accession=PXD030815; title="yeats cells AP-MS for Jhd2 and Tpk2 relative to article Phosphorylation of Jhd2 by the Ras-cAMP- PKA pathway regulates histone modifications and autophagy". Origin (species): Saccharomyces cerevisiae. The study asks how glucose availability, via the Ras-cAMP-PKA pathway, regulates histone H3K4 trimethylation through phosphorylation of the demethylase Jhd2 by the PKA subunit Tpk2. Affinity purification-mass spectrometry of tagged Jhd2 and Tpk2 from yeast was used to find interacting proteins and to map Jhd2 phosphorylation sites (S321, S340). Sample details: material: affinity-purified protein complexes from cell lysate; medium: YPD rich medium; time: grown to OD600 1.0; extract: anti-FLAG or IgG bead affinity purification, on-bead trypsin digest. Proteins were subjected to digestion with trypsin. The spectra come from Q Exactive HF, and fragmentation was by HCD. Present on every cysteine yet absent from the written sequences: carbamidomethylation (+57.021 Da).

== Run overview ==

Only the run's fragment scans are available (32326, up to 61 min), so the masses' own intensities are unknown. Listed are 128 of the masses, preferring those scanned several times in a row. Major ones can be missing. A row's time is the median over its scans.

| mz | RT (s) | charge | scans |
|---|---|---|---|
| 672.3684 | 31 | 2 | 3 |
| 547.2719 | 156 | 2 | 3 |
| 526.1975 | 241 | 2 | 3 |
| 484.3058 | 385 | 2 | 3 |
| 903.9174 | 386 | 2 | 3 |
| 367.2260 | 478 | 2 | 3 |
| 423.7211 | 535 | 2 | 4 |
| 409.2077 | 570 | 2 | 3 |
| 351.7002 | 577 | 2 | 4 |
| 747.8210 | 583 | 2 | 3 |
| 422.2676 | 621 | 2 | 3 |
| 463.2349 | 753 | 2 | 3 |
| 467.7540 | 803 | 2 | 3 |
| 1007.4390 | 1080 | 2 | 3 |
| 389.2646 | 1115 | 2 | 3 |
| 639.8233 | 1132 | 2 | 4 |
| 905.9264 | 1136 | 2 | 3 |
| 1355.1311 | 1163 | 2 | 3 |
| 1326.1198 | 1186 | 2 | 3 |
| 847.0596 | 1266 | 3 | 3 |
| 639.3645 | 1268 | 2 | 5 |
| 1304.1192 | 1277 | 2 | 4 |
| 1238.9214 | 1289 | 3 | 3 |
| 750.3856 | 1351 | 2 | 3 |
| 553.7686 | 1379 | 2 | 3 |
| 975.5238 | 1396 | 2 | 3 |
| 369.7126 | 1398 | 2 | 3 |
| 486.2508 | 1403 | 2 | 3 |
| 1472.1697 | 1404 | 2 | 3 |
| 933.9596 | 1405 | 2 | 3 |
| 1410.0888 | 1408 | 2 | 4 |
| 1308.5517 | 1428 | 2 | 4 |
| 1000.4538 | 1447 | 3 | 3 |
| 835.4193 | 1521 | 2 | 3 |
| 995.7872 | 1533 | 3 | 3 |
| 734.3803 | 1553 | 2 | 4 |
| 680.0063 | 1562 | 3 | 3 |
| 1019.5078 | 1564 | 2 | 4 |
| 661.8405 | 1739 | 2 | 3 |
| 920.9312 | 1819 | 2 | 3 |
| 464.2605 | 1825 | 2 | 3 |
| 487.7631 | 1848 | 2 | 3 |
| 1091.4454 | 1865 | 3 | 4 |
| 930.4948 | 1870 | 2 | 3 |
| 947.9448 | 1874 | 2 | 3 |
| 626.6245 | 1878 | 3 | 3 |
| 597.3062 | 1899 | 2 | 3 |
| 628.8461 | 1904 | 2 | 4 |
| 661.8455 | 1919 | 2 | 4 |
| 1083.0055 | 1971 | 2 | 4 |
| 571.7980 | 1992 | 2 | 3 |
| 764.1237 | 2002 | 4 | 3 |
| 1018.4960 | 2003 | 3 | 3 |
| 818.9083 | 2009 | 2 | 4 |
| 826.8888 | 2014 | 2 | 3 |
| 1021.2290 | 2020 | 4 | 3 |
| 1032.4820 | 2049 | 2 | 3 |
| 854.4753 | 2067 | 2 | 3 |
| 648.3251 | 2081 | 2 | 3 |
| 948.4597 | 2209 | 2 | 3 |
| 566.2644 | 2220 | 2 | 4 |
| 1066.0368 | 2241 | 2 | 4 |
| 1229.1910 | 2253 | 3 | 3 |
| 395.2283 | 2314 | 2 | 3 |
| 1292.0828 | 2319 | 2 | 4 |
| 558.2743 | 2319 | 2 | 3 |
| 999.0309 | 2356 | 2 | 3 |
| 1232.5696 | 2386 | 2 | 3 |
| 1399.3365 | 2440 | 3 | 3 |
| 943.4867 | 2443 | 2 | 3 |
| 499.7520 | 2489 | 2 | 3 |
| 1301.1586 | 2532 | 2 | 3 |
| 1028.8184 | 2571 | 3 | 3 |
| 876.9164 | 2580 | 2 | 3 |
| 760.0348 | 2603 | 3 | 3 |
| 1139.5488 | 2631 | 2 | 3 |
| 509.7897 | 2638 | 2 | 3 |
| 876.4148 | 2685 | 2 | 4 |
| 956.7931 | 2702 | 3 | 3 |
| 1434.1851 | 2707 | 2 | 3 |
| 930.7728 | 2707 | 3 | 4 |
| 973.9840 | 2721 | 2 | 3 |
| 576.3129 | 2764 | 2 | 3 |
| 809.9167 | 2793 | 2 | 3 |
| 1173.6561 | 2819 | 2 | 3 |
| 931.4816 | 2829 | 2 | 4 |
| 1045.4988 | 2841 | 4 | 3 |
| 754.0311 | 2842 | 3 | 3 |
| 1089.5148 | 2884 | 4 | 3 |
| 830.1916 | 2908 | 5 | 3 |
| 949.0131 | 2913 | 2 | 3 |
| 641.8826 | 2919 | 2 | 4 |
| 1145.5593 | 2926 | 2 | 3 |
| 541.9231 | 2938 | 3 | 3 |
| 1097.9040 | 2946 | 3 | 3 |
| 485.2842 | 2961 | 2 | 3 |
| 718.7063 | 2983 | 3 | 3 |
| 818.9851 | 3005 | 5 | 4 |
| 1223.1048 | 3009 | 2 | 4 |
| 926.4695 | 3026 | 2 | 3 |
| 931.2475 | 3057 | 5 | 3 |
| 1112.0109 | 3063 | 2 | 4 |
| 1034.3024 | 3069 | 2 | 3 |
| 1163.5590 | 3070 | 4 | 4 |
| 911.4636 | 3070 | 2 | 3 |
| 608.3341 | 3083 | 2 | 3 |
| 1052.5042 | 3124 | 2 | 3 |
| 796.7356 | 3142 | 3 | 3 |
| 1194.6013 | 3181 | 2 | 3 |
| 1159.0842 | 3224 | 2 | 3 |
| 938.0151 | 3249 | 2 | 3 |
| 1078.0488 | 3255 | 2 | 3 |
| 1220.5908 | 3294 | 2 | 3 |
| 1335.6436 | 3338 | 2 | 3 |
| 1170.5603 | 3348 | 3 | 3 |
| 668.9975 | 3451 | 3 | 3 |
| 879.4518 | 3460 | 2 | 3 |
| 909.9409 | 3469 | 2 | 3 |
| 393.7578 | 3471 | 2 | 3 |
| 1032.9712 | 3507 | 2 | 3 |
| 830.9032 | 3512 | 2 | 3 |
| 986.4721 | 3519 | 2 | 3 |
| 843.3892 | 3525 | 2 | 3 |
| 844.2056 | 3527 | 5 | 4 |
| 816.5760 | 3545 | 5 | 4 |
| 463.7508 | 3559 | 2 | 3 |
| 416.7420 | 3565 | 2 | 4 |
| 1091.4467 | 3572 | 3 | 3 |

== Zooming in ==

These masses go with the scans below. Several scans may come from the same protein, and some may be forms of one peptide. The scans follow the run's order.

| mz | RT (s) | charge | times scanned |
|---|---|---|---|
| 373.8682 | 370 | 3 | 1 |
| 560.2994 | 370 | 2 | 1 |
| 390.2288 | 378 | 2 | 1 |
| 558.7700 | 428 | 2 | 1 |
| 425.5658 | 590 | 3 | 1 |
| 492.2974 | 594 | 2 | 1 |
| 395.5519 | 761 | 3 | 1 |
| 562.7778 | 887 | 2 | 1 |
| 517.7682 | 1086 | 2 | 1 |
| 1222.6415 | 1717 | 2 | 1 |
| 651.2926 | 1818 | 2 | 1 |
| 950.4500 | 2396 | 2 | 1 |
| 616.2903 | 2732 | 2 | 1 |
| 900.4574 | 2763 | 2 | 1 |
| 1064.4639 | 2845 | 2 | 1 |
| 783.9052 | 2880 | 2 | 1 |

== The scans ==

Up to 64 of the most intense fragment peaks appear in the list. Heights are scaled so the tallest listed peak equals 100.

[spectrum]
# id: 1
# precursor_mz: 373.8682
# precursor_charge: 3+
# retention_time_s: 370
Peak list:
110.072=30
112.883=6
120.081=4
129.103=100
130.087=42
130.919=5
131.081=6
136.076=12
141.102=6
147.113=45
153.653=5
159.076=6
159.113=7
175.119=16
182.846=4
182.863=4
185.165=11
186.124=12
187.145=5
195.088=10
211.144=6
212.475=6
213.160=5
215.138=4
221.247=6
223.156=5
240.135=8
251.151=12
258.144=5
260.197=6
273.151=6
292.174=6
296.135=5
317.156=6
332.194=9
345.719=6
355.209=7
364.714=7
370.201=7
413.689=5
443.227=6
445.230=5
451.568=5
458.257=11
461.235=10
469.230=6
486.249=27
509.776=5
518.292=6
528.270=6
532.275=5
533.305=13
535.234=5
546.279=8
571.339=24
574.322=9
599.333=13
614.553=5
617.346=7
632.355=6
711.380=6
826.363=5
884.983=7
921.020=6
Identified fragments: y1 at 147.113, y3 at 332.194, y4 at 461.235, y5 at 574.322, y6 at 711.380, y9^2 at 509.776, b2 at 159.076, b3 at 296.135, b5 at 546.279, y1-H2O at 129.103, y1-NH3 at 130.087, y2-NH3 at 258.144, y4-H2O at 443.227, b5-H2O at 528.270, a2 at 131.081, GHLH internal at 445.230, immonium H at 110.072
Peptide candidates:
#1 TGHLHIEGQK, very strong
From: Cysteine--tRNA ligase (YNL247W, P53852)

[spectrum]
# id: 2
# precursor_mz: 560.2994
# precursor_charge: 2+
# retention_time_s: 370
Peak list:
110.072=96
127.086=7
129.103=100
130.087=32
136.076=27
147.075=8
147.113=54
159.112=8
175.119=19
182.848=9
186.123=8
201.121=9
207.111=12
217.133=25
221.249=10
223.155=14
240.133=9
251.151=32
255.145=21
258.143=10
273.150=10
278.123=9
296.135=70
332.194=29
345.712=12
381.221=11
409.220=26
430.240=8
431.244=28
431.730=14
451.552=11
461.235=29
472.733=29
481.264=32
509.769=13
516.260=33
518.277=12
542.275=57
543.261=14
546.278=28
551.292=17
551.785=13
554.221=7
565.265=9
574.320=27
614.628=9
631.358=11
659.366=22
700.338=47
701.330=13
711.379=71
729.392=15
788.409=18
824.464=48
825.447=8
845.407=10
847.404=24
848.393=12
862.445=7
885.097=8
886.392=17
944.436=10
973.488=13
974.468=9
Same neutral mass as scan 1, in a different charge state and at about the same time. The peaks in common include that scan's b3, b5, y1, y3, y4, y5 and y6.
Identified fragments: y1 at 147.113, y3 at 332.194, y4 at 461.235, y5 at 574.320, y6 at 711.379, y7 at 824.464, y8^2 at 481.264, b3 at 296.135, b4 at 409.220, b5 at 546.278, b6 at 659.366, b7 at 788.409, b9 at 973.488, y1-H2O at 129.103, y1-NH3 at 130.087, y2-NH3 at 258.143, b3-H2O at 278.123, parent-H2O^2 at 551.292, parent-NH3^2 at 551.785, HL-CO internal at 223.155, HL internal at 251.151, immonium H at 110.072
Peptide candidates:
#1 TGHLHIEGQK, very strong
From: Cysteine--tRNA ligase (YNL247W, P53852)

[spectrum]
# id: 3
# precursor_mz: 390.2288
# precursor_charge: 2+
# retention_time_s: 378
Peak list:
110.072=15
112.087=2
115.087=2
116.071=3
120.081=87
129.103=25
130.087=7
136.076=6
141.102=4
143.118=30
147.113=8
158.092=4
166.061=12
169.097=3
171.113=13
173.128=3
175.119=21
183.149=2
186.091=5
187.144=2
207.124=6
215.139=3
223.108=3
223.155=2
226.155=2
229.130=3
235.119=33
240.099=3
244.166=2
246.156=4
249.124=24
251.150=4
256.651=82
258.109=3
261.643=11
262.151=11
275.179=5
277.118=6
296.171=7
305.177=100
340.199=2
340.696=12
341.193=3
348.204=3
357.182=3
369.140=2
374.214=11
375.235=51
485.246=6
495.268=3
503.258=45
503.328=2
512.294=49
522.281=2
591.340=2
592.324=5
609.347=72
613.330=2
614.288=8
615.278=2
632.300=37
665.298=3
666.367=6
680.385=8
Identified fragments: y1 at 175.119, y2 at 262.151, y3 at 375.235, y4 at 512.294, y4^2 at 256.651, y5 at 609.347, y5^2 at 305.177, y6 at 680.385, y6^2 at 340.696, b2 at 171.113, y1-NH3 at 158.092, y4-NH3 at 495.268, y5-H2O at 591.340, y5-NH3 at 592.324, y5-H2O^2 at 296.171, a2 at 143.118, AP-CO internal at 141.102, AP internal at 169.097, PH-CO internal at 207.124, HL-CO internal at 223.155, PH internal at 235.119, HL internal at 251.150, PHL internal at 348.204, immonium H at 110.072, immonium R-NH3 at 112.087
Peptide candidates:
#1 VAPHLSR, very strong
From: Polyadenylate-binding protein, cytoplasmic and nuclear (PAB1, P04147)

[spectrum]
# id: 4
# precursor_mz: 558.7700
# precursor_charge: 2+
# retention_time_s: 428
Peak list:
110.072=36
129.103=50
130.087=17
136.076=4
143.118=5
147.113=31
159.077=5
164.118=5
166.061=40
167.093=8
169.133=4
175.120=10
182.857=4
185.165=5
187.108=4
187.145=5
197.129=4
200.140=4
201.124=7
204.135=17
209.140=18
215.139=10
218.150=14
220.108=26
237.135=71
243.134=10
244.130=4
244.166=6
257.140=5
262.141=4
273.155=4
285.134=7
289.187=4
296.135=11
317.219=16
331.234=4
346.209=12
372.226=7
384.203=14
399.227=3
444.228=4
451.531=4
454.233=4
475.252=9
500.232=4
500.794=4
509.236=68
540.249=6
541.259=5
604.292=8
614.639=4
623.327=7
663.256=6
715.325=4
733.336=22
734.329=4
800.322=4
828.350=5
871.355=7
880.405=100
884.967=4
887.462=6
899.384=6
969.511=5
Identified fragments: y1 at 147.113, y2 at 218.150, y3 at 289.187, y4 at 346.209, y5 at 475.252, y6 at 604.292, y7 at 733.336, y8 at 880.405, y9^2 at 509.236, b2 at 237.135, b3 at 384.203, b7 at 828.350, b8 at 899.384, y1-H2O at 129.103, y1-NH3 at 130.087, y2-H2O at 200.140, y2-NH3 at 201.124, y7-H2O at 715.325, y9-H2O^2 at 500.232, a2 at 209.140, HF-CO internal at 257.140, HF internal at 285.134, immonium H at 110.072
Peptide candidates:
#1 VHFEEEGAAK, very strong
From: Polyadenylate-binding protein, cytoplasmic and nuclear (PAB1, P04147)

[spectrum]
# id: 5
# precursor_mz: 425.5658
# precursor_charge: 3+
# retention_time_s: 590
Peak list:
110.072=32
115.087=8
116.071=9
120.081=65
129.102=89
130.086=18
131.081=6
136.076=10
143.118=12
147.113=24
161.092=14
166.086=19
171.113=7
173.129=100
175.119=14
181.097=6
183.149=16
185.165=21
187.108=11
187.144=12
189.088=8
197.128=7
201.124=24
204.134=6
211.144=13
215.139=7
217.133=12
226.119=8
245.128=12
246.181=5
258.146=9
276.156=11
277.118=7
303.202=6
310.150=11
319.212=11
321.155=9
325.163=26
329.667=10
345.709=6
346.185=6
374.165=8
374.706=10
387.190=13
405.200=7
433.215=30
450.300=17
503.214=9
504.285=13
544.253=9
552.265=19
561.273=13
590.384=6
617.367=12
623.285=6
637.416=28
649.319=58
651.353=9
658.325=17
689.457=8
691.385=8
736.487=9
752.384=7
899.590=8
Identified fragments: y1 at 175.119, y3 at 346.185, y4 at 433.215, y5 at 561.273, y6 at 658.325, y6^2 at 329.667, b4 at 504.285, b5 at 617.367, y5-NH3 at 544.253, y6-NH3^2 at 321.155, b2-NH3 at 211.144, immonium F at 120.081
Peptide candidates:
#1 KVEFIPQSGNR, very strong
From: Cysteine--tRNA ligase (YNL247W, P53852)

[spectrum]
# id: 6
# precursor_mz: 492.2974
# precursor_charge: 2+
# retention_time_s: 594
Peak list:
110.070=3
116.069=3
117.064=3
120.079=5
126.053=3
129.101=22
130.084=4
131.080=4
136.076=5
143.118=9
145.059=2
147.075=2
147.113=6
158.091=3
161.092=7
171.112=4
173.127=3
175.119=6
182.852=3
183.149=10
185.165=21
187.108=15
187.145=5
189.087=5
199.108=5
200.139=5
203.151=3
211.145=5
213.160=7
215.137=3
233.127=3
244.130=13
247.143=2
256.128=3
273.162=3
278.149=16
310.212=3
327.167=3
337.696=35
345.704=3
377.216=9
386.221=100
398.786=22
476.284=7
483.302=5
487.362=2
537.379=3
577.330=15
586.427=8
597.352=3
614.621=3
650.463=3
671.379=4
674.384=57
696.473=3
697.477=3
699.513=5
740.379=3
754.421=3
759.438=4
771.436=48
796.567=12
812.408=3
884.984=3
Identified fragments: y1 at 175.119, y3 at 377.216, y4 at 476.284, y5 at 577.330, y6 at 674.384, y6^2 at 337.696, y7 at 771.436, y7^2 at 386.221, b2 at 213.160, b3 at 310.212, y1-NH3 at 158.091, a2 at 185.165, PT-CO internal at 171.112, LP-CO internal at 183.149, PT internal at 199.108, LP internal at 211.145
Peptide candidates:
#1 VLPPTVTTR, very strong
From: Cysteine--tRNA ligase (YNL247W, P53852)

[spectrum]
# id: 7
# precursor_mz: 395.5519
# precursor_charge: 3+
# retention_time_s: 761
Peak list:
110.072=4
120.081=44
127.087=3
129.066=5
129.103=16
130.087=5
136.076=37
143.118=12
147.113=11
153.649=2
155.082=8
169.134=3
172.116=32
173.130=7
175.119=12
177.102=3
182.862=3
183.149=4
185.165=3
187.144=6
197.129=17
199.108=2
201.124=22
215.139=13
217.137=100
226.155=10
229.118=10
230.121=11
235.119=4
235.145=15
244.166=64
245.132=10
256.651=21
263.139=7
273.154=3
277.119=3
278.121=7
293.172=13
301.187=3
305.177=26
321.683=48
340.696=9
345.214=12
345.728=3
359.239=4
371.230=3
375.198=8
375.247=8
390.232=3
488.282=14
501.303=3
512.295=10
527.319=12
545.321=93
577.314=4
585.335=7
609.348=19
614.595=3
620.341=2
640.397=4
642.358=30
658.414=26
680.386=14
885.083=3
Against scan 3, this peptide measures about 405.19 Da heavier. Recurring here: that scan's y1, y4, y4^2, y5, y5^2, y6 and y6^2.
Identified fragments: y1 at 175.119, y4 at 512.295, y4^2 at 256.651, y5 at 609.348, y5^2 at 305.177, y6 at 680.386, y6^2 at 340.696, y7^2 at 390.232, a2 at 215.139, immonium H at 110.072, immonium Y at 136.076
Peptide candidates:
#1 EIYVAPHLSR, very strong
From: Polyadenylate-binding protein, cytoplasmic and nuclear (PAB1, P04147)

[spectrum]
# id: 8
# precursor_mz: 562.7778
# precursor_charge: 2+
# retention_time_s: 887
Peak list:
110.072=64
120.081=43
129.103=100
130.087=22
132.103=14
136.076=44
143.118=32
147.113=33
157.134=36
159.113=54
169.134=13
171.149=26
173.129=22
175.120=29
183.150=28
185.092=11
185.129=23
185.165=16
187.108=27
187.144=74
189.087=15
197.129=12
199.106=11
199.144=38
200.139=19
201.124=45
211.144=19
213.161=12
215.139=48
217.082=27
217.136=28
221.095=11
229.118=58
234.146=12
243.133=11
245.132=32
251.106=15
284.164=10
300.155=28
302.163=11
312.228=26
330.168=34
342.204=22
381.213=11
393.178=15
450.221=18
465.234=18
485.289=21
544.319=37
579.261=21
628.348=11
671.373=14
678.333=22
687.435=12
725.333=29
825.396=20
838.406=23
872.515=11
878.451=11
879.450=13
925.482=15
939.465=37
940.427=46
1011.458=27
Identified fragments: y1 at 147.113, y2 at 234.146, y4 at 450.221, y5 at 579.261, y6 at 678.333, y7 at 825.396, y8 at 940.427, y9 at 1011.458, b2 at 185.129, b3 at 300.155, y1-H2O at 129.103, y1-NH3 at 130.087, a2 at 157.134, immonium F at 120.081
Peptide candidates:
#1 LADFVESESK, very strong
From: Cysteine--tRNA ligase (YNL247W, P53852)

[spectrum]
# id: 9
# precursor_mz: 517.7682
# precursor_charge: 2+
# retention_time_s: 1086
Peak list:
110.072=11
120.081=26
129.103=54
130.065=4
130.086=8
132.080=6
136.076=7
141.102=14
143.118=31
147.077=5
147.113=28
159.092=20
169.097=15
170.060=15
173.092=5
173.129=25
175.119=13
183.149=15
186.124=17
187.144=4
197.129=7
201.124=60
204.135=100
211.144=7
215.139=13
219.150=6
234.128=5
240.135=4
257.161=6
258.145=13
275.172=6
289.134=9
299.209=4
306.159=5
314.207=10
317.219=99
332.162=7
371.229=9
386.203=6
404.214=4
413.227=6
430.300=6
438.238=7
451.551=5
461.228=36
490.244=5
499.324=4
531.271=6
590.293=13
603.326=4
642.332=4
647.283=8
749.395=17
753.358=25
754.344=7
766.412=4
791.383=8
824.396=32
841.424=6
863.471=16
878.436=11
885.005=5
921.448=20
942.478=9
Identified fragments: y1 at 147.113, y2 at 275.172, y3 at 404.214, y4 at 590.293, y5 at 753.358, y6 at 824.396, y7 at 921.448, y7^2 at 461.228, b2 at 211.144, y1-H2O at 129.103, y1-NH3 at 130.086, y2-H2O at 257.161, y2-NH3 at 258.145, y3-H2O at 386.203, a2 at 183.149, PAY internal at 332.162, PAYWE internal at 647.283, immonium Y at 136.076, immonium W at 159.092
Peptide candidates:
#1 LPAYWEQK, very strong
From: Cysteine--tRNA ligase (YNL247W, P53852)

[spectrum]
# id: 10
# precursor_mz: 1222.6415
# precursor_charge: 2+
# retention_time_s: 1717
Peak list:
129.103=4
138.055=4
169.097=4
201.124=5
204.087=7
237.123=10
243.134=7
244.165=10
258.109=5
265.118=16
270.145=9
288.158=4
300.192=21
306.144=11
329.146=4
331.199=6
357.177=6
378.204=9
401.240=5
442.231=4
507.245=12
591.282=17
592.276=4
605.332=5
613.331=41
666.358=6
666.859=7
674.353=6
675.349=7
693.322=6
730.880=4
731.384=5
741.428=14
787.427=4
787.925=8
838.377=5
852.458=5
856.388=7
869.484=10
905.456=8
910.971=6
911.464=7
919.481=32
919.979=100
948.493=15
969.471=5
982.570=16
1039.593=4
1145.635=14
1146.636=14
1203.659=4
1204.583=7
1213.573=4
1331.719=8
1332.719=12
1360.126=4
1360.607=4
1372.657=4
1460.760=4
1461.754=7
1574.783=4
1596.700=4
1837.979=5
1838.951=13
Identified fragments: no assignments
Peptide candidates: not identified

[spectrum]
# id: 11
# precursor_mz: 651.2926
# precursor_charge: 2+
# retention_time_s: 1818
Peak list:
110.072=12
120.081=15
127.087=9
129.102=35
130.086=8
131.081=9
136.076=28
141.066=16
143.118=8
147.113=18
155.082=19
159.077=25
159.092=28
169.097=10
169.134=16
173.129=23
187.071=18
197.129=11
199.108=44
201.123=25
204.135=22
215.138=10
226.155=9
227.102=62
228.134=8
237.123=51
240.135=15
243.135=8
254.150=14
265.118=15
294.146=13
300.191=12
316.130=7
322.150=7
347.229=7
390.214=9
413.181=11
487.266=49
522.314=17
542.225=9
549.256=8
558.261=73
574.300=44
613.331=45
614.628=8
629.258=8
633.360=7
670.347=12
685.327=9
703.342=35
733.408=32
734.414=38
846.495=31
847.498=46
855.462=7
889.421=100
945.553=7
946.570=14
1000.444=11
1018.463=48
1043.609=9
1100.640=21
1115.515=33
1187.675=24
Identified fragments: y1 at 147.113, y2 at 204.135, y3 at 390.214, y4 at 487.266, y5 at 574.300, y6 at 703.342, y7 at 889.421, y8 at 1018.463, y9 at 1115.515, y9^2 at 558.261, b2 at 187.071, y1-H2O at 129.102, y1-NH3 at 130.086, y6-H2O at 685.327, y9-H2O^2 at 549.256, a2 at 159.077, PEW internal at 413.181, EPEW internal at 542.225, PEWES internal at 629.258, immonium W at 159.092
Peptide candidates:
#1 GEPEWESPWGK, very strong
From: Cysteine--tRNA ligase (YNL247W, P53852)

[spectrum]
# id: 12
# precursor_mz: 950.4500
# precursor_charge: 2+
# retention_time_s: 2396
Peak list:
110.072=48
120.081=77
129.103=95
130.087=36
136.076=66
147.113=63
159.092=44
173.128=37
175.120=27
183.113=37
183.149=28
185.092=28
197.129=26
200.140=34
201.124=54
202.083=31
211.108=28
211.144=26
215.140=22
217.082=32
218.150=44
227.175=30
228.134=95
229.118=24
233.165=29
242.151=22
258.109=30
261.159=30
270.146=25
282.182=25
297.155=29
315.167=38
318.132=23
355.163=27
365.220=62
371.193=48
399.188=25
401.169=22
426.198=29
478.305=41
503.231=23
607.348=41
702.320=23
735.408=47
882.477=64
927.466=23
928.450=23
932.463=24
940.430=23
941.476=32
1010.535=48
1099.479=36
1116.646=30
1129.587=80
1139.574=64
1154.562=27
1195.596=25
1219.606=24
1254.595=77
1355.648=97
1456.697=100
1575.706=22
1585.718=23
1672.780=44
Identified fragments: y1 at 147.113, y2 at 218.150, y3 at 365.220, y4 at 478.305, y5 at 607.348, y6 at 735.408, y7 at 882.477, y8 at 1010.535, y9 at 1139.574, y10 at 1254.595, y11 at 1355.648, y12 at 1456.697, y13 at 1585.718, y14 at 1672.780, b2 at 228.134, b3 at 315.167, y1-H2O at 129.103, y1-NH3 at 130.087, y2-NH3 at 201.124, b2-NH3 at 211.108, b3-H2O at 297.155, b4-H2O at 426.198, a2 at 200.140, NS internal at 202.083, SE internal at 217.082, LF-CO internal at 233.165, EQ internal at 258.109, LF internal at 261.159, SET internal at 318.132, QEL internal at 371.193, immonium F at 120.081
Peptide candidates:
#1 INSETTDEQFQELFAK, very strong
From: Polyadenylate-binding protein, cytoplasmic and nuclear (PAB1, P04147)

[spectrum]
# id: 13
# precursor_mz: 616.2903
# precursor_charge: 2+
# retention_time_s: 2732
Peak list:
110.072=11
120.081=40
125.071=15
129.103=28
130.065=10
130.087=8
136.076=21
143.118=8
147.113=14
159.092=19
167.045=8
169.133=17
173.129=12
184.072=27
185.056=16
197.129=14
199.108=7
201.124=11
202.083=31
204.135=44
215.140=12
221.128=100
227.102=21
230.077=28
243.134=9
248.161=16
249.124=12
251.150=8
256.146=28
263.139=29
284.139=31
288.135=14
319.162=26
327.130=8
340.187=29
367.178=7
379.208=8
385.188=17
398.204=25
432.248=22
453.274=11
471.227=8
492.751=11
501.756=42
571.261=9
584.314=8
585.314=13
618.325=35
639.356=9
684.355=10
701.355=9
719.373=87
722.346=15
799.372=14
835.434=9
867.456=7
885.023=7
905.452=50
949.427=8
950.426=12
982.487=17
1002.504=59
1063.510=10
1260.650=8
Identified fragments: y1 at 147.113, y2 at 204.135, y3 at 319.162, y4 at 432.248, y5 at 618.325, y6 at 719.373, y7 at 905.452, y8 at 1002.504, y8^2 at 501.756, b2 at 230.077, b3 at 327.130, y1-H2O at 129.103, y1-NH3 at 130.087, y6-H2O at 701.355, y8-H2O^2 at 492.751, a2 at 202.083, PWT-H2O internal at 367.178, PWT internal at 385.188, PWTWL internal at 684.355, immonium W at 159.092
Peptide candidates:
#1 NDPWTWLDGK, very strong
From: NADPH-dependent aldose reductase GRE3 (GRE3, P38715)

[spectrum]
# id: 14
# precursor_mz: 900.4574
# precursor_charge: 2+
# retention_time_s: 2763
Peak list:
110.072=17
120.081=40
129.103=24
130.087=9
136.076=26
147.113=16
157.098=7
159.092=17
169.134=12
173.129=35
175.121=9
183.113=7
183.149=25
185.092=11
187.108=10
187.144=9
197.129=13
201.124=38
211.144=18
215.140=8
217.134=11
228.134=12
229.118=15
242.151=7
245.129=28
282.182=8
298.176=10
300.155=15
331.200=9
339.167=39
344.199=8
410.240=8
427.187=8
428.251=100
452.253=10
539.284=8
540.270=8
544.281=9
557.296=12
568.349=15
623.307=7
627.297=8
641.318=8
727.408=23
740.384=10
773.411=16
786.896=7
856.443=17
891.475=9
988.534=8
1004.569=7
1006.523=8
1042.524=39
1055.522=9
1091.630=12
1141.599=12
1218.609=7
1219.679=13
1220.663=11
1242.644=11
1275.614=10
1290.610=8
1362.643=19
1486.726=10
Identified fragments: y1 at 147.113, y3 at 331.200, y4 at 428.251, y5 at 557.296, y7 at 727.408, y8 at 856.443, y9 at 1042.524, y10 at 1141.599, y11 at 1242.644, y13 at 1486.726, b2 at 201.124, y1-H2O at 129.103, y1-NH3 at 130.087, y4-H2O at 410.240, y5-H2O at 539.284, b2-H2O at 183.113, b5-H2O at 540.270, b6-H2O at 641.318, b7-H2O at 740.384, b9-H2O at 1055.522, a2 at 173.129, PS-CO internal at 157.098, PS internal at 185.092, ID internal at 229.118, EGI internal at 300.155, immonium W at 159.092
Peptide candidates:
#1 SIIDETVWEGIEPPSK, very strong
From: Eukaryotic translation initiation factor 2 subunit alpha (SUI2, P20459)

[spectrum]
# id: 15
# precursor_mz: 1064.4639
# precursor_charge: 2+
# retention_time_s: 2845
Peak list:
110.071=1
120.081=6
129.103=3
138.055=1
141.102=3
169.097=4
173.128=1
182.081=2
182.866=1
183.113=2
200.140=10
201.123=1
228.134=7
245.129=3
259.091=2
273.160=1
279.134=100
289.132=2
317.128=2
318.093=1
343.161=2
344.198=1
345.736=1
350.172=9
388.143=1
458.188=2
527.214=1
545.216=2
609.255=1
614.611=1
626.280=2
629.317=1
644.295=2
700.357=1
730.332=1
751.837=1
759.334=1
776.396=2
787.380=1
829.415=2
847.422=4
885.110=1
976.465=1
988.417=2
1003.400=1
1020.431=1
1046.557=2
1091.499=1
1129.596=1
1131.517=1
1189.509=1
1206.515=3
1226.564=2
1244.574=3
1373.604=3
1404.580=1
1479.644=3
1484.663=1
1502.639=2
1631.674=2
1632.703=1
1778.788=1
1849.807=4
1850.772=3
Identified fragments: y1 at 182.081, y2 at 279.134, y3 at 350.172, y5 at 626.280, y12 at 1484.663, b2 at 228.134, b3 at 343.161, b4 at 458.188, b5 at 545.216, b6 at 644.295, b9 at 1003.400, b11 at 1244.574, b12 at 1373.604, b13 at 1502.639, b13^2 at 751.837, b14 at 1631.674, b15 at 1778.788, b16 at 1849.807, b5-H2O at 527.214, b11-H2O at 1226.564, a2 at 200.140, AP-CO internal at 141.102, AP internal at 169.097, EE internal at 259.091, DDS internal at 318.093, immonium F at 120.081
Peptide candidates:
#1 NLDDSVDDEKLEEEFAPY, very strong
From: Polyadenylate-binding protein, cytoplasmic and nuclear (PAB1, P04147)

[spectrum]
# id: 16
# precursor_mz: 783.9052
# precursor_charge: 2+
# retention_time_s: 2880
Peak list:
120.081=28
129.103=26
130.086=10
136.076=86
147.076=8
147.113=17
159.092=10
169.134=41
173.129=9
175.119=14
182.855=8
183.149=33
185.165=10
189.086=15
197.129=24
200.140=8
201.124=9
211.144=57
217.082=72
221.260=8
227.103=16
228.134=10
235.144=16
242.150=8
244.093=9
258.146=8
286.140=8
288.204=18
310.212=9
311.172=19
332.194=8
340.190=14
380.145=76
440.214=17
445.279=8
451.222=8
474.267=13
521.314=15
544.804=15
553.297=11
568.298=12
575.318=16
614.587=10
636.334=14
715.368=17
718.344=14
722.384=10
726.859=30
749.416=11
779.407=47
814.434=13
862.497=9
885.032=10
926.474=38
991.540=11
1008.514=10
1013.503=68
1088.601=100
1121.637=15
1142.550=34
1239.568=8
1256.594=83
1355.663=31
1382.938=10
Identified fragments: y1 at 147.113, y4 at 521.314, y5 at 636.334, y6 at 749.416, y7 at 862.497, y8 at 991.540, y9 at 1088.601, y9^2 at 544.804, b2 at 217.082, b3 at 380.145, y1-H2O at 129.103, y1-NH3 at 130.086, y2-NH3 at 258.146, a2 at 189.086, PEIID internal at 568.298, PEIIDF internal at 715.368, immonium F at 120.081, immonium Y at 136.076
Peptide candidates:
#1 SEYVPEIIDFVQK, very strong
From: Cysteine--tRNA ligase (YNL247W, P53852)

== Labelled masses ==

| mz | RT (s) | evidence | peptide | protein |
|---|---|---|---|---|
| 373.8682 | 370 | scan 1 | TGHLHIEGQK | YNL247W |
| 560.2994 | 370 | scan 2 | TGHLHIEGQK | YNL247W |
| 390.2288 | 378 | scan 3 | VAPHLSR | PAB1 |
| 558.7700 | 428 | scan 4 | VHFEEEGAAK | PAB1 |
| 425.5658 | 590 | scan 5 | KVEFIPQSGNR | YNL247W |
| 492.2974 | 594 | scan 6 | VLPPTVTTR | YNL247W |
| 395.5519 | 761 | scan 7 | EIYVAPHLSR | PAB1 |
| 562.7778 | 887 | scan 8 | LADFVESESK | YNL247W |
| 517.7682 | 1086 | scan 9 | LPAYWEQK | YNL247W |
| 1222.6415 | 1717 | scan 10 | unknown | - |
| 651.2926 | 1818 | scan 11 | GEPEWESPWGK | YNL247W |
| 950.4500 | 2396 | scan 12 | INSETTDEQFQELFAK | PAB1 |
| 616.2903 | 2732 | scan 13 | NDPWTWLDGK | GRE3 |
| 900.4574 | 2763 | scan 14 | SIIDETVWEGIEPPSK | SUI2 |
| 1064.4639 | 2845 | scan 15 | NLDDSVDDEKLEEEFAPY | PAB1 |
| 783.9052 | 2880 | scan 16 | SEYVPEIIDFVQK | YNL247W |

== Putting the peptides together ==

- Scans 1, 2, 5, 6, 8, 9, 11 and 16: 7 peptides of Cysteine--tRNA ligase (YNL247W, P53852). These scans cover residues 46-56, 237-244, 254-262, 264-276, 350-360, 418-427 and 512-521 of its 767 residues.
- Scans 3, 4, 7, 12 and 15: 5 peptides of Polyadenylate-binding protein, cytoplasmic and nuclear (PAB1, P04147). These scans cover residues 171-180, 195-204, 226-241 and 328-345 of its 577 residues.